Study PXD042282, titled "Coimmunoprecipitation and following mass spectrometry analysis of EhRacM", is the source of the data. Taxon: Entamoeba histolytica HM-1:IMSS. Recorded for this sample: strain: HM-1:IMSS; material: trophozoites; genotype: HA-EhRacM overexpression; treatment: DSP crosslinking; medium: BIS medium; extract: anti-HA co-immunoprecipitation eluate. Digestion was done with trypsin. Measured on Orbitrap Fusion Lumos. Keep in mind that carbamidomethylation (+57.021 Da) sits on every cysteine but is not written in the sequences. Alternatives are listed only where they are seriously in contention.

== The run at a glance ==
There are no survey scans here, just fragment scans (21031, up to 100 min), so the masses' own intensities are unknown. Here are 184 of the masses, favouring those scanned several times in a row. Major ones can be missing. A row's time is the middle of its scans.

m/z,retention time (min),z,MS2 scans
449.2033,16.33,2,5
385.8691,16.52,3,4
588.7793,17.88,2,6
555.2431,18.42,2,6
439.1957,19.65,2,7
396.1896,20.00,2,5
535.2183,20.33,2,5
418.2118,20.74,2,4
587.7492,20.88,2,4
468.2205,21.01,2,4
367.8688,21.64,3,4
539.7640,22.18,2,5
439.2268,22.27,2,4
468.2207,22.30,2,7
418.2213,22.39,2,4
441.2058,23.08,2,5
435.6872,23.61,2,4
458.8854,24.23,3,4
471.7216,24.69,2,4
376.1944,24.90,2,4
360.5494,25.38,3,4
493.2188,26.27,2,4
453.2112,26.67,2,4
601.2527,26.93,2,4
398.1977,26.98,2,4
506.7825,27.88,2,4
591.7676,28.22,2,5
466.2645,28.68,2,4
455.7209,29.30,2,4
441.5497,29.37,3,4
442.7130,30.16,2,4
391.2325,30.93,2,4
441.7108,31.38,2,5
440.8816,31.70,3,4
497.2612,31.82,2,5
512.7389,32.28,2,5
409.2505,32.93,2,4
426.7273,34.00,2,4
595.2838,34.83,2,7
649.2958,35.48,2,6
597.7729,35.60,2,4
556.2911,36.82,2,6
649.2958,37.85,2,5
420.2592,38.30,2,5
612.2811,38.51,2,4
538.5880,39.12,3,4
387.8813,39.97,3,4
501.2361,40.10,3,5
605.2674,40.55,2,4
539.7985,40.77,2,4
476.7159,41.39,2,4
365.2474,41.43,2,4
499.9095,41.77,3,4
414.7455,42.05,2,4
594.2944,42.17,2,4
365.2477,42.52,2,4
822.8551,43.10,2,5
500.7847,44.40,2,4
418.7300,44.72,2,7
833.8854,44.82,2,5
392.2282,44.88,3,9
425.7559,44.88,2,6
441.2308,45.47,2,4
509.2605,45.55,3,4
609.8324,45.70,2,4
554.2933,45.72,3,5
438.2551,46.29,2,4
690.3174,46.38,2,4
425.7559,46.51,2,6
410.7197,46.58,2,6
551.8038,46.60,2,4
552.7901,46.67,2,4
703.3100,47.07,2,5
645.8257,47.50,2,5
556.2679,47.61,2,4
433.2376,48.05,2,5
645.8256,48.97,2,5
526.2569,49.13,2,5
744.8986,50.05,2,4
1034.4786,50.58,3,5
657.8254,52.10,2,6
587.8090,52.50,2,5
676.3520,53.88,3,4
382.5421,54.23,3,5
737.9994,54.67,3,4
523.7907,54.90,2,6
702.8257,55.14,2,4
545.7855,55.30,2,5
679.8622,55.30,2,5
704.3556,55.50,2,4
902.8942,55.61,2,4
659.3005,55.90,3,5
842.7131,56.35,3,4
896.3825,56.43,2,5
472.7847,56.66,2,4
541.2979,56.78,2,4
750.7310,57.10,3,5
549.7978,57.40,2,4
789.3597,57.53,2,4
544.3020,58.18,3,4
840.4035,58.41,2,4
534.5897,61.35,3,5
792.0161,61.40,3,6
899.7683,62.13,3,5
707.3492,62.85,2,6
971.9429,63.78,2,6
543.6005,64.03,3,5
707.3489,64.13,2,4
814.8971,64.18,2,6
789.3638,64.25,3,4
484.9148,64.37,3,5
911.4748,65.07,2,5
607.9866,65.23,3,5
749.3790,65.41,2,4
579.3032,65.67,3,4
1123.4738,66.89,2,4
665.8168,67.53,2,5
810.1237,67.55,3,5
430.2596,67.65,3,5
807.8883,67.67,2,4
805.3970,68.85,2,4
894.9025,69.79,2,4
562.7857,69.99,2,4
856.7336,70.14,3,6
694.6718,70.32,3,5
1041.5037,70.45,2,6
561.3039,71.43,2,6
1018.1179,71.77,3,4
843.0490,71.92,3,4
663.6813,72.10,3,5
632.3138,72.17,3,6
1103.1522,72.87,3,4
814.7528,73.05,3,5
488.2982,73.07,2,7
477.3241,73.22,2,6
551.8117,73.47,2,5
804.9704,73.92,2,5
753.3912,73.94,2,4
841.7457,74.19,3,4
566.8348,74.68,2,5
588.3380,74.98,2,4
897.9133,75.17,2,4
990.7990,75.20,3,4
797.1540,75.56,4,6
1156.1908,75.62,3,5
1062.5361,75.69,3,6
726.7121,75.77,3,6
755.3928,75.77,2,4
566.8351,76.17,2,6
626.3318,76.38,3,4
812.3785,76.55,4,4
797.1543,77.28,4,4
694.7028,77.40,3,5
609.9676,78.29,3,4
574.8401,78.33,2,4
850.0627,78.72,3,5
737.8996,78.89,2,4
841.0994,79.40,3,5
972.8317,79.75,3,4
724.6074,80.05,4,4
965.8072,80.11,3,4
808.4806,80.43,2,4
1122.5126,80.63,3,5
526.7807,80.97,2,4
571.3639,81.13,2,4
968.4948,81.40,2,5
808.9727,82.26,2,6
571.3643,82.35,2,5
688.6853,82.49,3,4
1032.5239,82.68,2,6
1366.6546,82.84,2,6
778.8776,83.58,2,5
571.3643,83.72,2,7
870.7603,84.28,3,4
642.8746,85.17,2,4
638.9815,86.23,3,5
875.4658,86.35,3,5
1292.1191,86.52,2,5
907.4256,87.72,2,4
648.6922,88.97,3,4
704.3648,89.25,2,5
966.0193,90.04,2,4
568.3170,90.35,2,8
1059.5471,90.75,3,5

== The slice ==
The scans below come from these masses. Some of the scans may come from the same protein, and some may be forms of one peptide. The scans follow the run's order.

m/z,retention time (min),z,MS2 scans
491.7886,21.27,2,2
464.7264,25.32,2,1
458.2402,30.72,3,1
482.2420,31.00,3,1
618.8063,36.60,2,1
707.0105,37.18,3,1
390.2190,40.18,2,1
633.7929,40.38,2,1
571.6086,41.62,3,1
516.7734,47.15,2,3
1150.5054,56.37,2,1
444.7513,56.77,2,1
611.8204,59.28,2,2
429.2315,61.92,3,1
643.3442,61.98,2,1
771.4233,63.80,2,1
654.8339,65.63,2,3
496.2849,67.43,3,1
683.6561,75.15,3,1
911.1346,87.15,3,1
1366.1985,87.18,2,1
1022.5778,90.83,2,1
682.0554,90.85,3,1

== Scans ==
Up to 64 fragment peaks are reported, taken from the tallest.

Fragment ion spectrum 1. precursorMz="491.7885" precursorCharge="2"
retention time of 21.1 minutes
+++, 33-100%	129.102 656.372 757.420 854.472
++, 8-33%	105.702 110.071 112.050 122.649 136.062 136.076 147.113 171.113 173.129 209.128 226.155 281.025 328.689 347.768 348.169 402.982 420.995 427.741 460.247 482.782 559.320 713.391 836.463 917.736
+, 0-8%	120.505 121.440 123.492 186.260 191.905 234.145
Fragment ions: 209.128 b2-NH3, 226.155 b2, 328.689 y6^2+, 427.741 y8^2+, 460.247 y4, 482.782 p-H2O^2+, 559.320 y5, 656.372 y6, 757.420 y7, 836.463 y8-H2O, 854.472 y8
Best match: KPTPVVGER
Match probability: 99%
Protein: methionine--tRNA ligase (EHI_079860, C4M2K7)

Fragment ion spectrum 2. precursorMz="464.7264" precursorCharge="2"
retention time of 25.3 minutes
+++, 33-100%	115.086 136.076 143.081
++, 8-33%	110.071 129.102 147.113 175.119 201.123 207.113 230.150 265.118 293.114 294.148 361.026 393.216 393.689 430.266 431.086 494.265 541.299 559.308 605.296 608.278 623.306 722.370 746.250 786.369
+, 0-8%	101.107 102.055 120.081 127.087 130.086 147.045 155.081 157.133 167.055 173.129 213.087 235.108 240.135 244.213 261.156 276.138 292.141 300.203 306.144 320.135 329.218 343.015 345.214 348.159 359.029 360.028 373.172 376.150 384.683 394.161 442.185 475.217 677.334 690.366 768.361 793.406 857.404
Fragment ions: 101.107 immonium K, 102.055 immonium E, 115.086 a2, 129.102 y1-H2O, 130.086 y1-NH3, 136.076 immonium Y, 143.081 b2, 147.113 y1, 173.129 int(TV-CO), 201.123 int(TV), 207.113 int(AY-CO), 230.150 y2-CH4SO, 235.108 int(AY), 265.118 int(YE-CO), 276.138 y2-H2O, 293.114 int(YE), 294.148 y2, 306.144 b3, 329.218 y3-CH4SO, 348.159 int(TVM[Oxidation]), 376.150 int(YET-H2O), 384.683 y6-H2O^2+, 393.216 y3, 393.689 y6^2+, 394.161 int(YET), 430.266 y4-CH4SO, 494.265 y4, 559.308 y5-CH4SO, 605.296 y5-H2O, 623.306 y5, 722.370 y6-CH4SO, 768.361 y6-H2O, 786.369 y6, 793.406 y7-CH4SO, 857.404 y7
Best match: AAYETVM[Oxidation]K
Match probability: 99%
Protein: Uncharacterized protein (EHI_096340, C4LWE7)

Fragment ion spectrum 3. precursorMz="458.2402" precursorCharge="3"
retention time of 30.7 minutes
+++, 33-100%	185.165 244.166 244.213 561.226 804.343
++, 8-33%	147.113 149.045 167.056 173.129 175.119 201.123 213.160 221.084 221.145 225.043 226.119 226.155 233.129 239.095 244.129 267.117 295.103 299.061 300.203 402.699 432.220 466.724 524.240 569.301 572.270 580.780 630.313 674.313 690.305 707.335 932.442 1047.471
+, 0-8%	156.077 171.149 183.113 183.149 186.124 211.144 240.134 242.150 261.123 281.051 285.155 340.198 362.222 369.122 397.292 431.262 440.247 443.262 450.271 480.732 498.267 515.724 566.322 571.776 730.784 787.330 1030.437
Fragment ions: 175.119 y1, 185.165 a2, 213.160 b2, 432.220 y3, 466.724 y7^2+, 515.724 y8-NH3^2+, 524.240 y8^2+, 571.776 y9-H2O^2+, 572.270 y9-NH3^2+, 580.780 y9^2+, 630.313 y10^2+, 690.305 y5, 804.343 y6, 932.442 y7, 1030.437 y8-NH3, 1047.471 y8
Best match: LVIDKNEEQER
Match probability: 99%
Protein: Uncharacterized protein (EHI_103580, C4LVK2)

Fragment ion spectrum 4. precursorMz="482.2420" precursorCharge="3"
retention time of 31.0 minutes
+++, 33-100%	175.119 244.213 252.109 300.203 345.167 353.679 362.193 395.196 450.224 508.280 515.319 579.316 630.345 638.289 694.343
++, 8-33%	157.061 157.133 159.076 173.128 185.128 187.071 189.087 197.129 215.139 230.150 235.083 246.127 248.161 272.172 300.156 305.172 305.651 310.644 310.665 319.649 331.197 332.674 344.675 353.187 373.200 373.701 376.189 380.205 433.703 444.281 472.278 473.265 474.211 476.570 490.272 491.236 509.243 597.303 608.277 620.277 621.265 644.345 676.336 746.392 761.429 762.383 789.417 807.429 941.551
Fragment ions: 157.133 int(AL-CO), 159.076 int(DA-CO), 185.128 int(AL), 187.071 int(DA), 230.150 y2-H2O, 235.083 b2-NH3, 246.127 y4-NH3^2+, 248.161 y2, 252.109 b2, 300.156 int(IDA), 310.644 b5-H2O^2+, 319.649 b5^2+, 331.197 y3-CH4SO, 362.193 b3-H2O, 376.189 b6^2+, 380.205 b3, 395.196 y3, 433.703 b7^2+, 444.281 y4-CH4SO, 476.570 p-NH3^3+, 490.272 y4-H2O, 491.236 b4-H2O, 508.280 y4, 509.243 b4, 515.319 y5-CH4SO, 579.316 y5, 597.303 y10^2+, 620.277 b5-H2O, 621.265 b5-NH3, 630.345 y6-CH4SO, 638.289 b5, 676.336 y6-H2O, 694.343 y6, 789.417 y7-H2O, 807.429 y7
Best match: NHKEEIDALM[Oxidation]TK
Match probability: 99%
Protein: Uncharacterized protein (EHI_096340, C4LWE7)

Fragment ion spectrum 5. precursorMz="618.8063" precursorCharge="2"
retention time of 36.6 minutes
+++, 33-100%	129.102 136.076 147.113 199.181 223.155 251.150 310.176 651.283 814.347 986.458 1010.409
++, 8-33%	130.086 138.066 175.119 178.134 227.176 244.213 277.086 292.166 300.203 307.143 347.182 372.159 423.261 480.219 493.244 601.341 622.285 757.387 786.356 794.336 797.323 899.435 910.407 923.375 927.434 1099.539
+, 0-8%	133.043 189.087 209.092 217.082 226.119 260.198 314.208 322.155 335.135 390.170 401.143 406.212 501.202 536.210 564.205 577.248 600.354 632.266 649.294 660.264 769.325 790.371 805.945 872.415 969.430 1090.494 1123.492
Fragment ions: 129.102 y1-H2O, 130.086 y1-NH3, 136.076 immonium Y, 147.113 y1, 223.155 a2, 251.150 b2, 292.166 y2-H2O, 310.176 y2, 335.135 int(NGY), 347.182 b3-H2O, 401.143 int(NDNG), 423.261 y3, 480.219 b4, 651.283 b6, 757.387 y6, 786.356 a7, 797.323 b7-NH3, 814.347 b7, 872.415 y7, 899.435 a8, 910.407 b8-NH3, 927.434 b8, 969.430 y8-NH3, 986.458 y8, 1090.494 b9, 1099.539 y9
Best match: HLNDNGYIYK
Match probability: 99%
Protein: methionine--tRNA ligase (EHI_079860, C4M2K7)

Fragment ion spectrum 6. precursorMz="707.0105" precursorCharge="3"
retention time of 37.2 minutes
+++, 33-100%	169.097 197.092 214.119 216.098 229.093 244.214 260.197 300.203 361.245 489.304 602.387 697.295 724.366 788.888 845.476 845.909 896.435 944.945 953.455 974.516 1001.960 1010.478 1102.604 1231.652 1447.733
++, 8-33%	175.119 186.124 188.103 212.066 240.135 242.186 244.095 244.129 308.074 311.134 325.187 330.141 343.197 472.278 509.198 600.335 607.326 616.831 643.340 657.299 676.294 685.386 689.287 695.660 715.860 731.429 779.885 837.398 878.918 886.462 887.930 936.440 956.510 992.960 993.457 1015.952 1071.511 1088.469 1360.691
Fragment ions: 186.124 a2, 188.103 int(NT-CO), 197.092 b2-NH3, 214.119 b2, 216.098 int(NT), 229.093 int(NN), 242.186 y2-H2O, 244.095 int(NE), 260.197 y2, 311.134 b3-NH3, 325.187 int(IQT-H2O), 330.141 int(NNT), 343.197 int(IQT), 361.245 y3, 472.278 y4-NH3, 489.304 y4, 602.387 y5, 607.326 y10-H2O^2+, 715.860 y12-NH3^2+, 724.366 y12^2+, 731.429 y6, 779.885 y13-H2O^2+, 788.888 y13^2+, 837.398 y14-NH3^2+, 845.476 y7, 845.909 y14^2+, 887.930 y15-NH3^2+, 896.435 y15^2+, 944.945 y16-NH3^2+, 953.455 y16^2+, 956.510 y8-H2O, 974.516 y8, 1001.960 y17-NH3^2+, 1010.478 y17^2+, 1102.604 y9, 1231.652 y10, 1360.691 y11, 1447.733 y12
Best match: VNNTNESEEKENEIQTLK
Match probability: 99%
Protein: Uncharacterized protein (EHI_103580, C4LVK2)

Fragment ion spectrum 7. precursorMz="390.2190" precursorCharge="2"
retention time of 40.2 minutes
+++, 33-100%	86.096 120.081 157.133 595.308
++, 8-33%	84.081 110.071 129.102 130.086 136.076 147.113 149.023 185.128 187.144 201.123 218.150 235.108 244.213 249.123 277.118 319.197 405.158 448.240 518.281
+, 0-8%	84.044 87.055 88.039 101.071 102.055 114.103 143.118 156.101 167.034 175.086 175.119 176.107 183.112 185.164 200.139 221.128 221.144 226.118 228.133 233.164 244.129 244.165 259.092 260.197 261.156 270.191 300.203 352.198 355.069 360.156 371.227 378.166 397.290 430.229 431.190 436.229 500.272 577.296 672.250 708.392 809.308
Fragment ions: 84.044 immonium E-H2O, 84.081 immonium K-NH3, 86.096 immonium L/I, 102.055 immonium E, 120.081 immonium F, 129.102 y1-H2O, 130.086 y1-NH3, 147.113 y1, 157.133 a2, 185.128 b2, 200.139 y2-H2O, 201.123 y2-NH3, 218.150 y2, 249.123 int(FE-CO), 277.118 int(FE), 319.197 y3, 360.156 int(FET-H2O), 378.166 int(FET), 430.229 y4-H2O, 448.240 y4, 577.296 y5-H2O, 595.308 y5, 708.392 y6
Best match: ALFETAK
Match probability: 99%
Protein: Uncharacterized protein (EHI_096340, C4LWE7)

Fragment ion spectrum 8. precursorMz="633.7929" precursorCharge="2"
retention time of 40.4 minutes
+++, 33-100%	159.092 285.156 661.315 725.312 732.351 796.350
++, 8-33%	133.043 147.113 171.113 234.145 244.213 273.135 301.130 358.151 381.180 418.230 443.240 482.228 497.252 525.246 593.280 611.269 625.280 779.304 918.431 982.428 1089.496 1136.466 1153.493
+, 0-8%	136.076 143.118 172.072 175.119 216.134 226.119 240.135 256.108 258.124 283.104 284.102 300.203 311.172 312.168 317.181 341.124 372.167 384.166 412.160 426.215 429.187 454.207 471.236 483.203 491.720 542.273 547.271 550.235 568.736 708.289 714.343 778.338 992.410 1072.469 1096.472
Fragment ions: 143.118 a2, 147.113 y1, 159.092 immonium W, 171.113 b2, 172.072 int(GN), 216.134 y2-H2O, 234.145 y2, 258.124 int(WA), 273.135 int(NW-CO), 285.156 b3, 301.130 int(NW), 317.181 y3-CH4SO, 358.151 int(GNW), 372.167 int(NWA), 381.180 y3, 418.230 y4-CH4SO, 429.187 int(GNWA), 443.240 a4, 454.207 b4-NH3, 471.236 b4, 482.228 y4, 483.203 y8-NH3^2+, 491.720 y8^2+, 525.246 b5-NH3, 542.273 b5, 547.271 y5-CH4SO, 568.736 y10-NH3^2+, 611.269 y5, 625.280 p-NH3^2+, 661.315 y6-CH4SO, 708.289 y6-NH3, 725.312 y6, 732.351 y7-CH4SO, 778.338 y7-H2O, 796.350 y7, 918.431 y8-CH4SO, 982.428 y8, 1089.496 y10-CH4SO, 1096.472 y9, 1136.466 y10-NH3, 1153.493 y10
Best match: LGNWANETM[Oxidation]SK
Match probability: 99%
Protein: methionine--tRNA ligase (EHI_079860, C4M2K7)

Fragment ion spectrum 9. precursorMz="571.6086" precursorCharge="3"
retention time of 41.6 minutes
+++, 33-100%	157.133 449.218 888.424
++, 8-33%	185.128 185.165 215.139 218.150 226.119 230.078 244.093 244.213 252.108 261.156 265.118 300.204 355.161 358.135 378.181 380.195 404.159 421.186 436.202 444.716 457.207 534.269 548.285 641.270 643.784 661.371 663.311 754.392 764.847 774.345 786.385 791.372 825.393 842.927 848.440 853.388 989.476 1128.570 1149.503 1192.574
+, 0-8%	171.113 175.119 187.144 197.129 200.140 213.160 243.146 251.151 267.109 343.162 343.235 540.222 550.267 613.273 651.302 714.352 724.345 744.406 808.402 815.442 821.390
Fragment ions: 157.133 a2, 185.128 b2, 226.119 int(PQ), 243.146 y2-H2O, 261.156 y2, 267.109 int(EH), 355.161 int(PQE), 380.195 int(LEH), 404.159 y3-NH3, 421.186 y3, 436.202 y7-NH3^2+, 444.716 y7^2+, 534.269 y4, 540.222 int(LEHC), 643.784 y10^2+, 663.311 y5, 724.345 b6, 764.847 y12^2+, 774.345 y6-NH3, 791.372 y6, 821.390 y13^2+, 825.393 b7, 888.424 y7, 989.476 y8, 1149.503 y9
Best match: ALLEHCTPQEICNK
Match probability: 99%
Protein: methionine--tRNA ligase (EHI_079860, C4M2K7)
Further peaks fit a co-eluting peptide: AANDQVIHNKPSEAM[Oxidation]LVACAK [z=4] - 218.150 y2, 378.181 y3, 449.218 y4, 548.285 y5, 661.371 y6, 808.402 y7, 1192.574 y11

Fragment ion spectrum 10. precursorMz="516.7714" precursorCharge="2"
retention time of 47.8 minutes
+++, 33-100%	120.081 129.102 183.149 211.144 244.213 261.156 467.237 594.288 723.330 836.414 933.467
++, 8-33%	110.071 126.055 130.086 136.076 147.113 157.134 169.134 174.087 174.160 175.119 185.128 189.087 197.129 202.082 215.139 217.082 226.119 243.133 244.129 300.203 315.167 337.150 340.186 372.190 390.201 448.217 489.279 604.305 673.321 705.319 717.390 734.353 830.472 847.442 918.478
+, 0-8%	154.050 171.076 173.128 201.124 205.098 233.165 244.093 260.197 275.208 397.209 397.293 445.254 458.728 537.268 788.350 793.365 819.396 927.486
Fragment ions: 120.081 immonium F, 129.102 y1-H2O, 130.086 y1-NH3, 147.113 y1, 169.134 a2, 183.149 int(PL-CO), 197.129 b2, 205.098 int(GF), 211.144 int(PL), 215.139 int(LE-CO), 243.133 int(LE), 244.093 int(EN), 244.129 y2-NH3, 261.156 y2, 340.186 int(PLE), 372.190 y3-H2O, 390.201 y3, 397.209 int(PLEG), 458.728 y8-NH3^2+, 467.237 y8^2+, 537.268 y4, 594.288 y5, 673.321 int(PLEGFE), 705.319 y6-H2O, 723.330 y6, 819.396 y7-NH3, 836.414 y7, 933.467 y8
Best match: VPLEGFENK
Match probability: 99%
Protein: methionine--tRNA ligase (EHI_079860, C4M2K7)
Further peaks fit a co-eluting peptide: NSLIDNVTR [z=2] - 175.119 y1, 202.082 b2, 315.167 b3, 489.279 y4, 604.305 y5, 717.390 y6, 830.472 y7

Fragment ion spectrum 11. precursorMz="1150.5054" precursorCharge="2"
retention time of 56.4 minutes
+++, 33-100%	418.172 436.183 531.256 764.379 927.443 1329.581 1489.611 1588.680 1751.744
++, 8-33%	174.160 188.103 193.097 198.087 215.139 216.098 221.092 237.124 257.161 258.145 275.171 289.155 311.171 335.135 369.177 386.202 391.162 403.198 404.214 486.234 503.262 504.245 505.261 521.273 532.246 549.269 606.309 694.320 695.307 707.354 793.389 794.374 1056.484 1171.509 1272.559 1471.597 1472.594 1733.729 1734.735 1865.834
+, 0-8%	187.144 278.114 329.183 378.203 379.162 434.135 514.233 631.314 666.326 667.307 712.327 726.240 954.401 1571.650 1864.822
Fragment ions: 187.144 int(TL-CO), 188.103 int(NT-CO), 193.097 a2, 198.087 int(NT-H2O), 215.139 int(TL), 216.098 int(NT), 221.092 b2, 257.161 y2-H2O, 258.145 y2-NH3, 275.171 y2, 278.114 int(YN), 311.171 int(NTL-H2O), 329.183 int(NTL), 335.135 b3, 378.203 int(TLY), 379.162 int(YNT), 386.202 y3-H2O, 404.214 y3, 418.172 b4-H2O, 434.135 int(CGTD), 436.183 b4, 505.261 y4, 521.273 a5, 531.256 b5-H2O, 549.269 b5, 606.309 y5, 694.320 b6-H2O, 695.307 b6-NH3, 707.354 y6, 712.327 b6, 764.379 y7, 793.389 b7-H2O, 794.374 b7-NH3, 927.443 y8, 954.401 b8-NH3, 1056.484 y9, 1171.509 y10, 1272.559 y11, 1329.581 y12, 1471.597 y13-H2O, 1472.594 y13-NH3, 1489.611 y13, 1571.650 y14-NH3, 1588.680 y14, 1733.729 y15-H2O, 1734.735 y15-H2O iso1, 1751.744 y15, 1864.822 y16, 1865.834 y16 iso1
Best match: GYNTLYVCGTDEYGTTTEQK
Match probability: 99%
Protein: methionine--tRNA ligase (EHI_079860, C4M2K7)

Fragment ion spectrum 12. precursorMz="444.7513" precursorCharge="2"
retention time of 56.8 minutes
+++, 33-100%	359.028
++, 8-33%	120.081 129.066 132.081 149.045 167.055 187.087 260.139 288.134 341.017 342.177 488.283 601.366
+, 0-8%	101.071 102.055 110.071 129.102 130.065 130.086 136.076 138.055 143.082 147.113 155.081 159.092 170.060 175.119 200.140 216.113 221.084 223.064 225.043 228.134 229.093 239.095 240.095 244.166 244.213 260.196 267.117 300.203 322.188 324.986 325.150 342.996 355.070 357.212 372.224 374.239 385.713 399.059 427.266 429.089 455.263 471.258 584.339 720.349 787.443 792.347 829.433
Fragment ions: 129.102 y1-H2O, 130.086 y1-NH3, 147.113 y1, 159.092 immonium W, 260.139 a2, 260.196 y2, 288.134 b2, 342.177 int(LNN), 357.212 y3-NH3, 374.239 y3, 385.713 y6-NH3^2+, 455.263 int(LNNL), 471.258 y4-NH3, 488.283 y4, 584.339 y5-NH3, 601.366 y5, 787.443 y6
Best match: TWLNNLK
Match probability: 99%
Protein: methionine--tRNA ligase (EHI_079860, C4M2K7)

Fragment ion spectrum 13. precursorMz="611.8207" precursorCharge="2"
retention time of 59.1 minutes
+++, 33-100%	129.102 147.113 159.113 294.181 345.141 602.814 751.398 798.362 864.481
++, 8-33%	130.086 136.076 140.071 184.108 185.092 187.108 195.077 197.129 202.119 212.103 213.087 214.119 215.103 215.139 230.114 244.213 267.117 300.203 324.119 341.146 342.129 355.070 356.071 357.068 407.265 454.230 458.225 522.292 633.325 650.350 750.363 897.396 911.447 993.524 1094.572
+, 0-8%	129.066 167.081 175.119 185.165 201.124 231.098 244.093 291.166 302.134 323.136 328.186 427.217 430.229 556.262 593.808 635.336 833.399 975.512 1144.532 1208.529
Fragment ions: 129.102 y1-H2O, 130.086 y1-NH3, 147.113 y1, 197.129 int(IT-H2O), 202.119 a2, 212.103 b2-H2O, 213.087 b2-NH3, 215.139 int(IT), 230.114 b2, 231.098 int(TE), 244.093 int(QD), 294.181 y2, 341.146 b3-H2O, 342.129 b3-NH3, 345.141 int(TQD), 407.265 y3, 454.230 b4-H2O, 458.225 int(ITQD), 522.292 y4, 556.262 b5-NH3, 602.814 p-H2O^2+, 633.325 y5-NH3, 650.350 y5, 751.398 y6, 798.362 b7-H2O, 864.481 y7, 911.447 b8-H2O, 975.512 y8-H2O, 993.524 y8, 1094.572 y9
Best match: QTEITQDIFK
Match probability: 99%
Protein: methionine--tRNA ligase (EHI_079860, C4M2K7)

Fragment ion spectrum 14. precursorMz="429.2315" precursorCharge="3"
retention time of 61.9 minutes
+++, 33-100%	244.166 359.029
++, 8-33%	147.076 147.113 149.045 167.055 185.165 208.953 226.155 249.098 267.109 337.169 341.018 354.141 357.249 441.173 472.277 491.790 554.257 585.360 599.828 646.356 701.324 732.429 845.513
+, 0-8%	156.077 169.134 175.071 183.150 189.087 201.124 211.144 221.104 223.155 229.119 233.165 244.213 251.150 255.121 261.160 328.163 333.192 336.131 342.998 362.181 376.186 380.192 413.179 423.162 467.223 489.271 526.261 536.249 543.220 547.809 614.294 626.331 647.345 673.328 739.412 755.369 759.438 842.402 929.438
Fragment ions: 147.076 a2, 147.113 y1, 175.071 b2, 183.150 int(LP-CO), 201.124 int(ID-CO), 211.144 int(LP), 223.155 int(HL-CO), 226.155 y2-H2O, 229.119 int(ID), 233.165 int(LF-CO), 244.166 y2, 249.098 int(EH-H2O), 251.150 int(HL), 261.160 int(LF), 267.109 int(EH), 336.131 int(SEH-H2O), 354.141 int(SEH), 357.249 y3, 362.181 int(EHL-H2O), 376.186 int(FID), 380.192 int(EHL), 413.179 a4, 423.162 b4-H2O, 441.173 b4, 467.223 int(SEHL), 472.277 y4, 489.271 int(LFID), 491.790 y8^2+, 526.261 a5, 536.249 b5-H2O, 554.257 b5, 585.360 y5, 599.828 y10^2+, 673.328 a6, 701.324 b6, 732.429 y6, 845.513 y7, 929.438 b8
Best match: SSEHLFIDLPK
Match probability: 99%
Protein: methionine--tRNA ligase (EHI_079860, C4M2K7)

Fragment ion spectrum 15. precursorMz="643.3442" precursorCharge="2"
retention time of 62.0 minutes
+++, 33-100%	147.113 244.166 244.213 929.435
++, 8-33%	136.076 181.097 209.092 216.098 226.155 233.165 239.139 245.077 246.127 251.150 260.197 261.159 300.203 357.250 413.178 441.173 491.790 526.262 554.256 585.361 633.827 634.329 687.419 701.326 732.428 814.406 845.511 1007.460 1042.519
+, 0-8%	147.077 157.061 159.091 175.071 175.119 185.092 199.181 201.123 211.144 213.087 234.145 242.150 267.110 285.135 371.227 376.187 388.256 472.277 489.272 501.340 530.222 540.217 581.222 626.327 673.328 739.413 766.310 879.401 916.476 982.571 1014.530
The same neutral mass as scan 14, in a different charge state and at about the same time. The peaks in common include scan 14's y1, y2, y3, y4, y5, y6, y7 and y8^2+.
Fragment ions: 147.077 a2, 147.113 y1, 157.061 b2-H2O, 175.071 b2, 211.144 int(LP), 226.155 y2-H2O, 233.165 int(LF-CO), 244.166 y2, 251.150 int(HL), 261.159 int(LF), 267.110 int(EH), 357.250 y3, 376.187 int(FID), 413.178 a4, 441.173 b4, 472.277 y4, 489.272 int(LFID), 491.790 y8^2+, 526.262 a5, 554.256 b5, 585.361 y5, 673.328 a6, 701.326 b6, 732.428 y6, 814.406 b7, 845.511 y7, 929.435 b8, 982.571 y8, 1014.530 a9, 1042.519 b9
Best match: SSEHLFIDLPK
Match probability: 99%
Protein: methionine--tRNA ligase (EHI_079860, C4M2K7)

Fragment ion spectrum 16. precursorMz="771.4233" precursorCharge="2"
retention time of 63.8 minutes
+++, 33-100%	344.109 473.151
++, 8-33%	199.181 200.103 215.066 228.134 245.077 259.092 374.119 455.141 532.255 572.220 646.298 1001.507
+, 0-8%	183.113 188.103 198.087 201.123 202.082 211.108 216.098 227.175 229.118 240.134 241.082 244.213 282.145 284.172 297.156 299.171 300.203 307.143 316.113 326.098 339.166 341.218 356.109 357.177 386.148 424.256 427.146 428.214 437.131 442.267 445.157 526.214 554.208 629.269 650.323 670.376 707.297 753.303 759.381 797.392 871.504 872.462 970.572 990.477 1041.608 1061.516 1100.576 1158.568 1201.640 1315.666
Fragment ions: 199.181 a2, 227.175 b2, 307.143 y2, 341.218 b3, 386.148 int(PQC), 424.256 b4-H2O, 442.267 b4, 532.255 y4, 629.269 y5-NH3, 646.298 y5, 670.376 b6, 759.381 y6, 872.462 y7, 1001.507 y8, 1100.576 y9, 1315.666 y11
Best match: LINTVELINPQCK
Match probability: 99%
Protein: methionine--tRNA ligase (EHI_079860, C4M2K7)
Further peaks fit a co-eluting peptide: HPNTTVFIDEPASSELTYYK [z=3] - 650.323 b6, 797.392 b7, 990.477 y8, 1061.516 y9, 1158.568 y10

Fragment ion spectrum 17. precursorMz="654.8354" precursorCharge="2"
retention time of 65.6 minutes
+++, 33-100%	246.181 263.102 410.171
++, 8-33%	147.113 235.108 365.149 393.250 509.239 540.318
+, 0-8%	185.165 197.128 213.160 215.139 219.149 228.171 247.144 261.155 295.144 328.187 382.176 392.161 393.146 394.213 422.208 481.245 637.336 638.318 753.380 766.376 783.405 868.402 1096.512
Fragment ions: 147.113 y1, 185.165 a2, 213.160 b2, 261.155 y2, 328.187 b3, 753.380 y6, 868.402 y7, 1096.512 y9
Best match: LVDLDSLYENK
Match probability: 90%
Protein: Uncharacterized protein (EHI_096340, C4LWE7)

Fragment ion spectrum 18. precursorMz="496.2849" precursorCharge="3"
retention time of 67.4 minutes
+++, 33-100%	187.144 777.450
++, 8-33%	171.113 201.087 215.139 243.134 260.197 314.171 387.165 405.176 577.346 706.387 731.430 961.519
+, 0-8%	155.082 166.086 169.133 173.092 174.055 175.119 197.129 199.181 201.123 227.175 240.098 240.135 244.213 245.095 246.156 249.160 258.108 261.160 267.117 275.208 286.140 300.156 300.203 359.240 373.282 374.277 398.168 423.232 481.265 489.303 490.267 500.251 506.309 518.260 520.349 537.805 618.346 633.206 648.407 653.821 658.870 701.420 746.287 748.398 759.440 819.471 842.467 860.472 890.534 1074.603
Fragment ions: 171.113 b2, 275.208 y2, 300.156 b3, 374.277 y3, 481.265 y8^2+, 489.303 y4, 537.805 y9^2+, 618.346 y5, 658.870 y11^2+, 731.430 y6, 842.467 y7-H2O, 860.472 y7, 961.519 y8, 1074.603 y9
Best match: VAELLTELEDVKK
Match probability: 99%
Protein: Uncharacterized protein (EHI_103580, C4LVK2)
Further peaks fit a co-eluting peptide: TIEQFLLK [z=2] - 215.139 b2, 260.197 y2, 373.282 y3, 520.349 y4, 648.407 y5, 777.450 y6, 890.534 y7

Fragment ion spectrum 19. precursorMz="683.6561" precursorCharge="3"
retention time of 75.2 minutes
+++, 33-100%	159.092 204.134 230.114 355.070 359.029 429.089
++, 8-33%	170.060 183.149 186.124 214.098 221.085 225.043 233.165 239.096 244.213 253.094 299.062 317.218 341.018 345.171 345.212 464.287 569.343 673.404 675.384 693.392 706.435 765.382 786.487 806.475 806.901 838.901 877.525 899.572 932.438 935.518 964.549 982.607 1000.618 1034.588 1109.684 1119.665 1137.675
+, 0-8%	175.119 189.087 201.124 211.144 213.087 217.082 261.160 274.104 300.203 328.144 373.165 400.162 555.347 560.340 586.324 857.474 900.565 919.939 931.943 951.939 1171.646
Fragment ions: 159.092 immonium W, 186.124 y2-H2O, 204.134 y2, 317.218 y3, 345.171 a2, 373.165 b2, 464.287 y4, 586.324 y10^2+, 675.384 y6-H2O, 693.392 y6, 765.382 y13^2+, 806.475 y7, 806.901 y14-CH4SO^2+, 838.901 y14^2+, 931.943 y15^2+, 932.438 y15^2+ iso1, 935.518 y8, 1034.588 y9, 1171.646 y10
Best match: WWM[Oxidation]DNEHVELTQFLGK
Match probability: 99%
Protein: methionine--tRNA ligase (EHI_079860, C4M2K7)

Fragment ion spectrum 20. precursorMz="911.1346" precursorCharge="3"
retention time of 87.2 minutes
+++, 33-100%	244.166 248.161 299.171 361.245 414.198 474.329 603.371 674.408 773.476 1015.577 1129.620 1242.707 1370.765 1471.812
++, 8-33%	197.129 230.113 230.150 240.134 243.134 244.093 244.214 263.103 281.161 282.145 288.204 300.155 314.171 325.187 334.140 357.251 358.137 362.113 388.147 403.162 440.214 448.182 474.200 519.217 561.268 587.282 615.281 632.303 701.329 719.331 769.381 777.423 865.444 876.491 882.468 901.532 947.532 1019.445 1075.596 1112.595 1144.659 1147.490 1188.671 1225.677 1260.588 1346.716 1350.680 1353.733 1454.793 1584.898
Fragment ions: 230.113 int(TQ), 230.150 y2-H2O, 243.134 int(EL), 244.093 int(DQ), 248.161 y2, 263.103 int(DF), 281.161 b3-H2O, 282.145 b3-NH3, 299.171 b3, 300.155 int(AID), 314.171 int(AEL), 334.140 int(DFA), 358.137 int(NDQ), 361.245 y3, 388.147 int(SAND), 414.198 b4, 474.329 y4, 561.268 b5, 603.371 y5, 615.281 b6-NH3, 632.303 b6, 674.408 y6, 701.329 b7-H2O, 719.331 b7, 773.476 y7, 901.532 y8, 1015.577 y9, 1019.445 b10, 1112.595 y10-NH3, 1129.620 y10, 1225.677 y11-NH3, 1242.707 y11, 1260.588 b12, 1353.733 y12-NH3, 1370.765 y12, 1454.793 y13-NH3, 1471.812 y13, 1584.898 y14
Best match: NAIDFASANDQLTQLNNQVAELITK
Match probability: 99%
Protein: Uncharacterized protein (EHI_096340, C4LWE7)
Further peaks fit a co-eluting peptide: NSCIDSLEGVFEIIPK [z=2] - 244.166 y2, 357.251 y3, 362.113 b3, 1144.659 y10, 1346.716 y12

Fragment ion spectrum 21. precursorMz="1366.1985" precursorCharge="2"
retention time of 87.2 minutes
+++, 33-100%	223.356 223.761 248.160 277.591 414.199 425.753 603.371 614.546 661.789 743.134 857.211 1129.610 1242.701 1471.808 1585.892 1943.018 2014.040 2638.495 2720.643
Same neutral mass as scan 20, at another charge and at about the same time. Shared peaks include that scan's b4, y2, y5, y10, y11 and y13.
Fragment ions: 248.160 y2, 414.199 b4, 603.371 y5, 1129.610 y10, 1242.701 y11, 1471.808 y13
Best match: NAIDFASANDQLTQLNNQVAELITK
Match probability: 90%
Protein: Uncharacterized protein (EHI_096340, C4LWE7)

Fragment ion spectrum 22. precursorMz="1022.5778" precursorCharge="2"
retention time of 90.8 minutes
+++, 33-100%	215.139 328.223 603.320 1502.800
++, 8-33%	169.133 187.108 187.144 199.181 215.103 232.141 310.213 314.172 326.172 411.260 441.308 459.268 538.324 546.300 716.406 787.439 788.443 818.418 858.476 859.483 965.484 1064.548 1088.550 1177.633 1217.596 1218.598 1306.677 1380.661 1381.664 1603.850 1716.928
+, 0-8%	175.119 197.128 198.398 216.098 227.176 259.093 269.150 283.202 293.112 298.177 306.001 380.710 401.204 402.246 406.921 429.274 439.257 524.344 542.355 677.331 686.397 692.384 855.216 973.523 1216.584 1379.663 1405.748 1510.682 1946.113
Fragment ions: 175.119 y1, 187.144 a2, 197.128 b2-H2O, 199.181 int(II-CO), 215.139 b2, 216.098 int(TN), 227.176 int(II), 298.177 int(TPV), 310.213 b3-H2O, 326.172 int(PVE), 328.223 b3, 411.260 int(ITPV), 439.257 int(PVEL), 441.308 b4, 524.344 b5-H2O, 538.324 int(PVELV), 542.355 b5, 818.418 y7, 965.484 y8, 1064.548 y9, 1177.633 y10, 1306.677 y11, 1405.748 y12, 1502.800 y13, 1603.850 y14, 1716.928 y15
Best match: TIIITPVELVFPFSTNPR
Match probability: 99%
Protein: Uncharacterized protein (EHI_096340, C4LWE7)
Further peaks fit a co-eluting peptide: DVVSQFGSSLEELYEYENDAALGSGGLGR [z=3] - 215.103 b2, 232.141 y2, 314.172 b3, 401.204 b4, 402.246 y4, 459.268 y5, 546.300 y6, 603.320 y7, 716.406 y8, 787.439 y9, 858.476 y10, 1216.584 y13, 1379.663 y14

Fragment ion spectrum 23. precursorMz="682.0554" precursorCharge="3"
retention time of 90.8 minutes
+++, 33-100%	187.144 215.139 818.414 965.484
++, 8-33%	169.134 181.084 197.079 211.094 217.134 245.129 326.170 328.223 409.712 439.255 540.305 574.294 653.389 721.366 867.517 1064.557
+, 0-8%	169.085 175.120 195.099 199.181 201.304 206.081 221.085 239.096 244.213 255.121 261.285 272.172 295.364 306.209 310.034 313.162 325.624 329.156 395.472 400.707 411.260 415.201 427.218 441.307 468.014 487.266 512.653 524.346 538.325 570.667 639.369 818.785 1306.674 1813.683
The same neutral mass as scan 22, in a different charge state and at about the same time. Recurring here: that scan's b2, b3, b4, y1, y7, y8, y9 and y11.
Fragment ions: 175.120 y1, 187.144 a2, 215.139 b2, 217.134 int(FP-CO), 245.129 int(FP), 272.172 y2, 326.170 int(PVE), 328.223 b3, 400.707 y7-H2O^2+, 409.712 y7^2+, 411.260 int(ITPV), 427.218 int(TPVE), 439.255 int(PVEL), 441.307 b4, 487.266 y4, 524.346 b5-H2O, 538.325 int(PVELV), 574.294 y5, 721.366 y6, 818.414 y7, 867.517 b8, 965.484 y8, 1064.557 y9, 1306.674 y11
Best match: TIIITPVELVFPFSTNPR
Match probability: 99%
Protein: Uncharacterized protein (EHI_096340, C4LWE7)

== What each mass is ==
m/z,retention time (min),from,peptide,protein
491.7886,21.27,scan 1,KPTPVVGER,methionine--tRNA ligase (C4M2K7)
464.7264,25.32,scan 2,AAYETVM[Oxidation]K,Uncharacterized protein (C4LWE7)
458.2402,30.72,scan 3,LVIDKNEEQER,Uncharacterized protein (C4LVK2)
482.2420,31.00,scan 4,NHKEEIDALM[Oxidation]TK,Uncharacterized protein (C4LWE7)
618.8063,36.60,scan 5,HLNDNGYIYK,methionine--tRNA ligase (C4M2K7)
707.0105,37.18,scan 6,VNNTNESEEKENEIQTLK,Uncharacterized protein (C4LVK2)
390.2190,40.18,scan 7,ALFETAK,Uncharacterized protein (C4LWE7)
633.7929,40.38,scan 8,LGNWANETM[Oxidation]SK,methionine--tRNA ligase (C4M2K7)
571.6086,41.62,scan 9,ALLEHCTPQEICNK,methionine--tRNA ligase (C4M2K7)
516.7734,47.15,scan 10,VPLEGFENK,methionine--tRNA ligase (C4M2K7)
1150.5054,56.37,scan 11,GYNTLYVCGTDEYGTTTEQK,methionine--tRNA ligase (C4M2K7)
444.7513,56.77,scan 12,TWLNNLK,methionine--tRNA ligase (C4M2K7)
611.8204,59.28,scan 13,QTEITQDIFK,methionine--tRNA ligase (C4M2K7)
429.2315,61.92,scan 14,SSEHLFIDLPK,methionine--tRNA ligase (C4M2K7)
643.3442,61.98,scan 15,SSEHLFIDLPK,methionine--tRNA ligase (C4M2K7)
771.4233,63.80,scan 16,LINTVELINPQCK,methionine--tRNA ligase (C4M2K7)
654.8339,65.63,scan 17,LVDLDSLYENK,Uncharacterized protein (C4LWE7)
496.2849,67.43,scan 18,VAELLTELEDVKK,Uncharacterized protein (C4LVK2)
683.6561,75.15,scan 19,WWM[Oxidation]DNEHVELTQFLGK,methionine--tRNA ligase (C4M2K7)
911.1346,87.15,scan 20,NAIDFASANDQLTQLNNQVAELITK,Uncharacterized protein (C4LWE7)
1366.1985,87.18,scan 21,NAIDFASANDQLTQLNNQVAELITK,Uncharacterized protein (C4LWE7)
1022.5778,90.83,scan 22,TIIITPVELVFPFSTNPR,Uncharacterized protein (C4LWE7)
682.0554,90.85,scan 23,TIIITPVELVFPFSTNPR,Uncharacterized protein (C4LWE7)

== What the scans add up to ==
- Scans 1, 5, 8, 9, 10, 11, 12, 13, 14, 15, 16 and 19: 11 peptides of methionine--tRNA ligase (EHI_079860, C4M2K7). These scans cover residues 6-14, 52-85, 112-131, 174-186, 196-206, 211-221, 234-240, 254-262 and 288-303 of its 754 residues.
- Scans 2, 4, 7, 17, 20, 21, 22 and 23: 6 peptides of Uncharacterized protein (EHI_096340, C4LWE7). These scans cover residues 43-54, 58-82, 95-105, 247-254, 289-295 and 323-340 of its 363 residues.
- Scans 3, 6 and 18: 3 peptides of Uncharacterized protein (EHI_103580, C4LVK2). These scans cover residues 111-128, 135-147 and 285-295 of its 533 residues.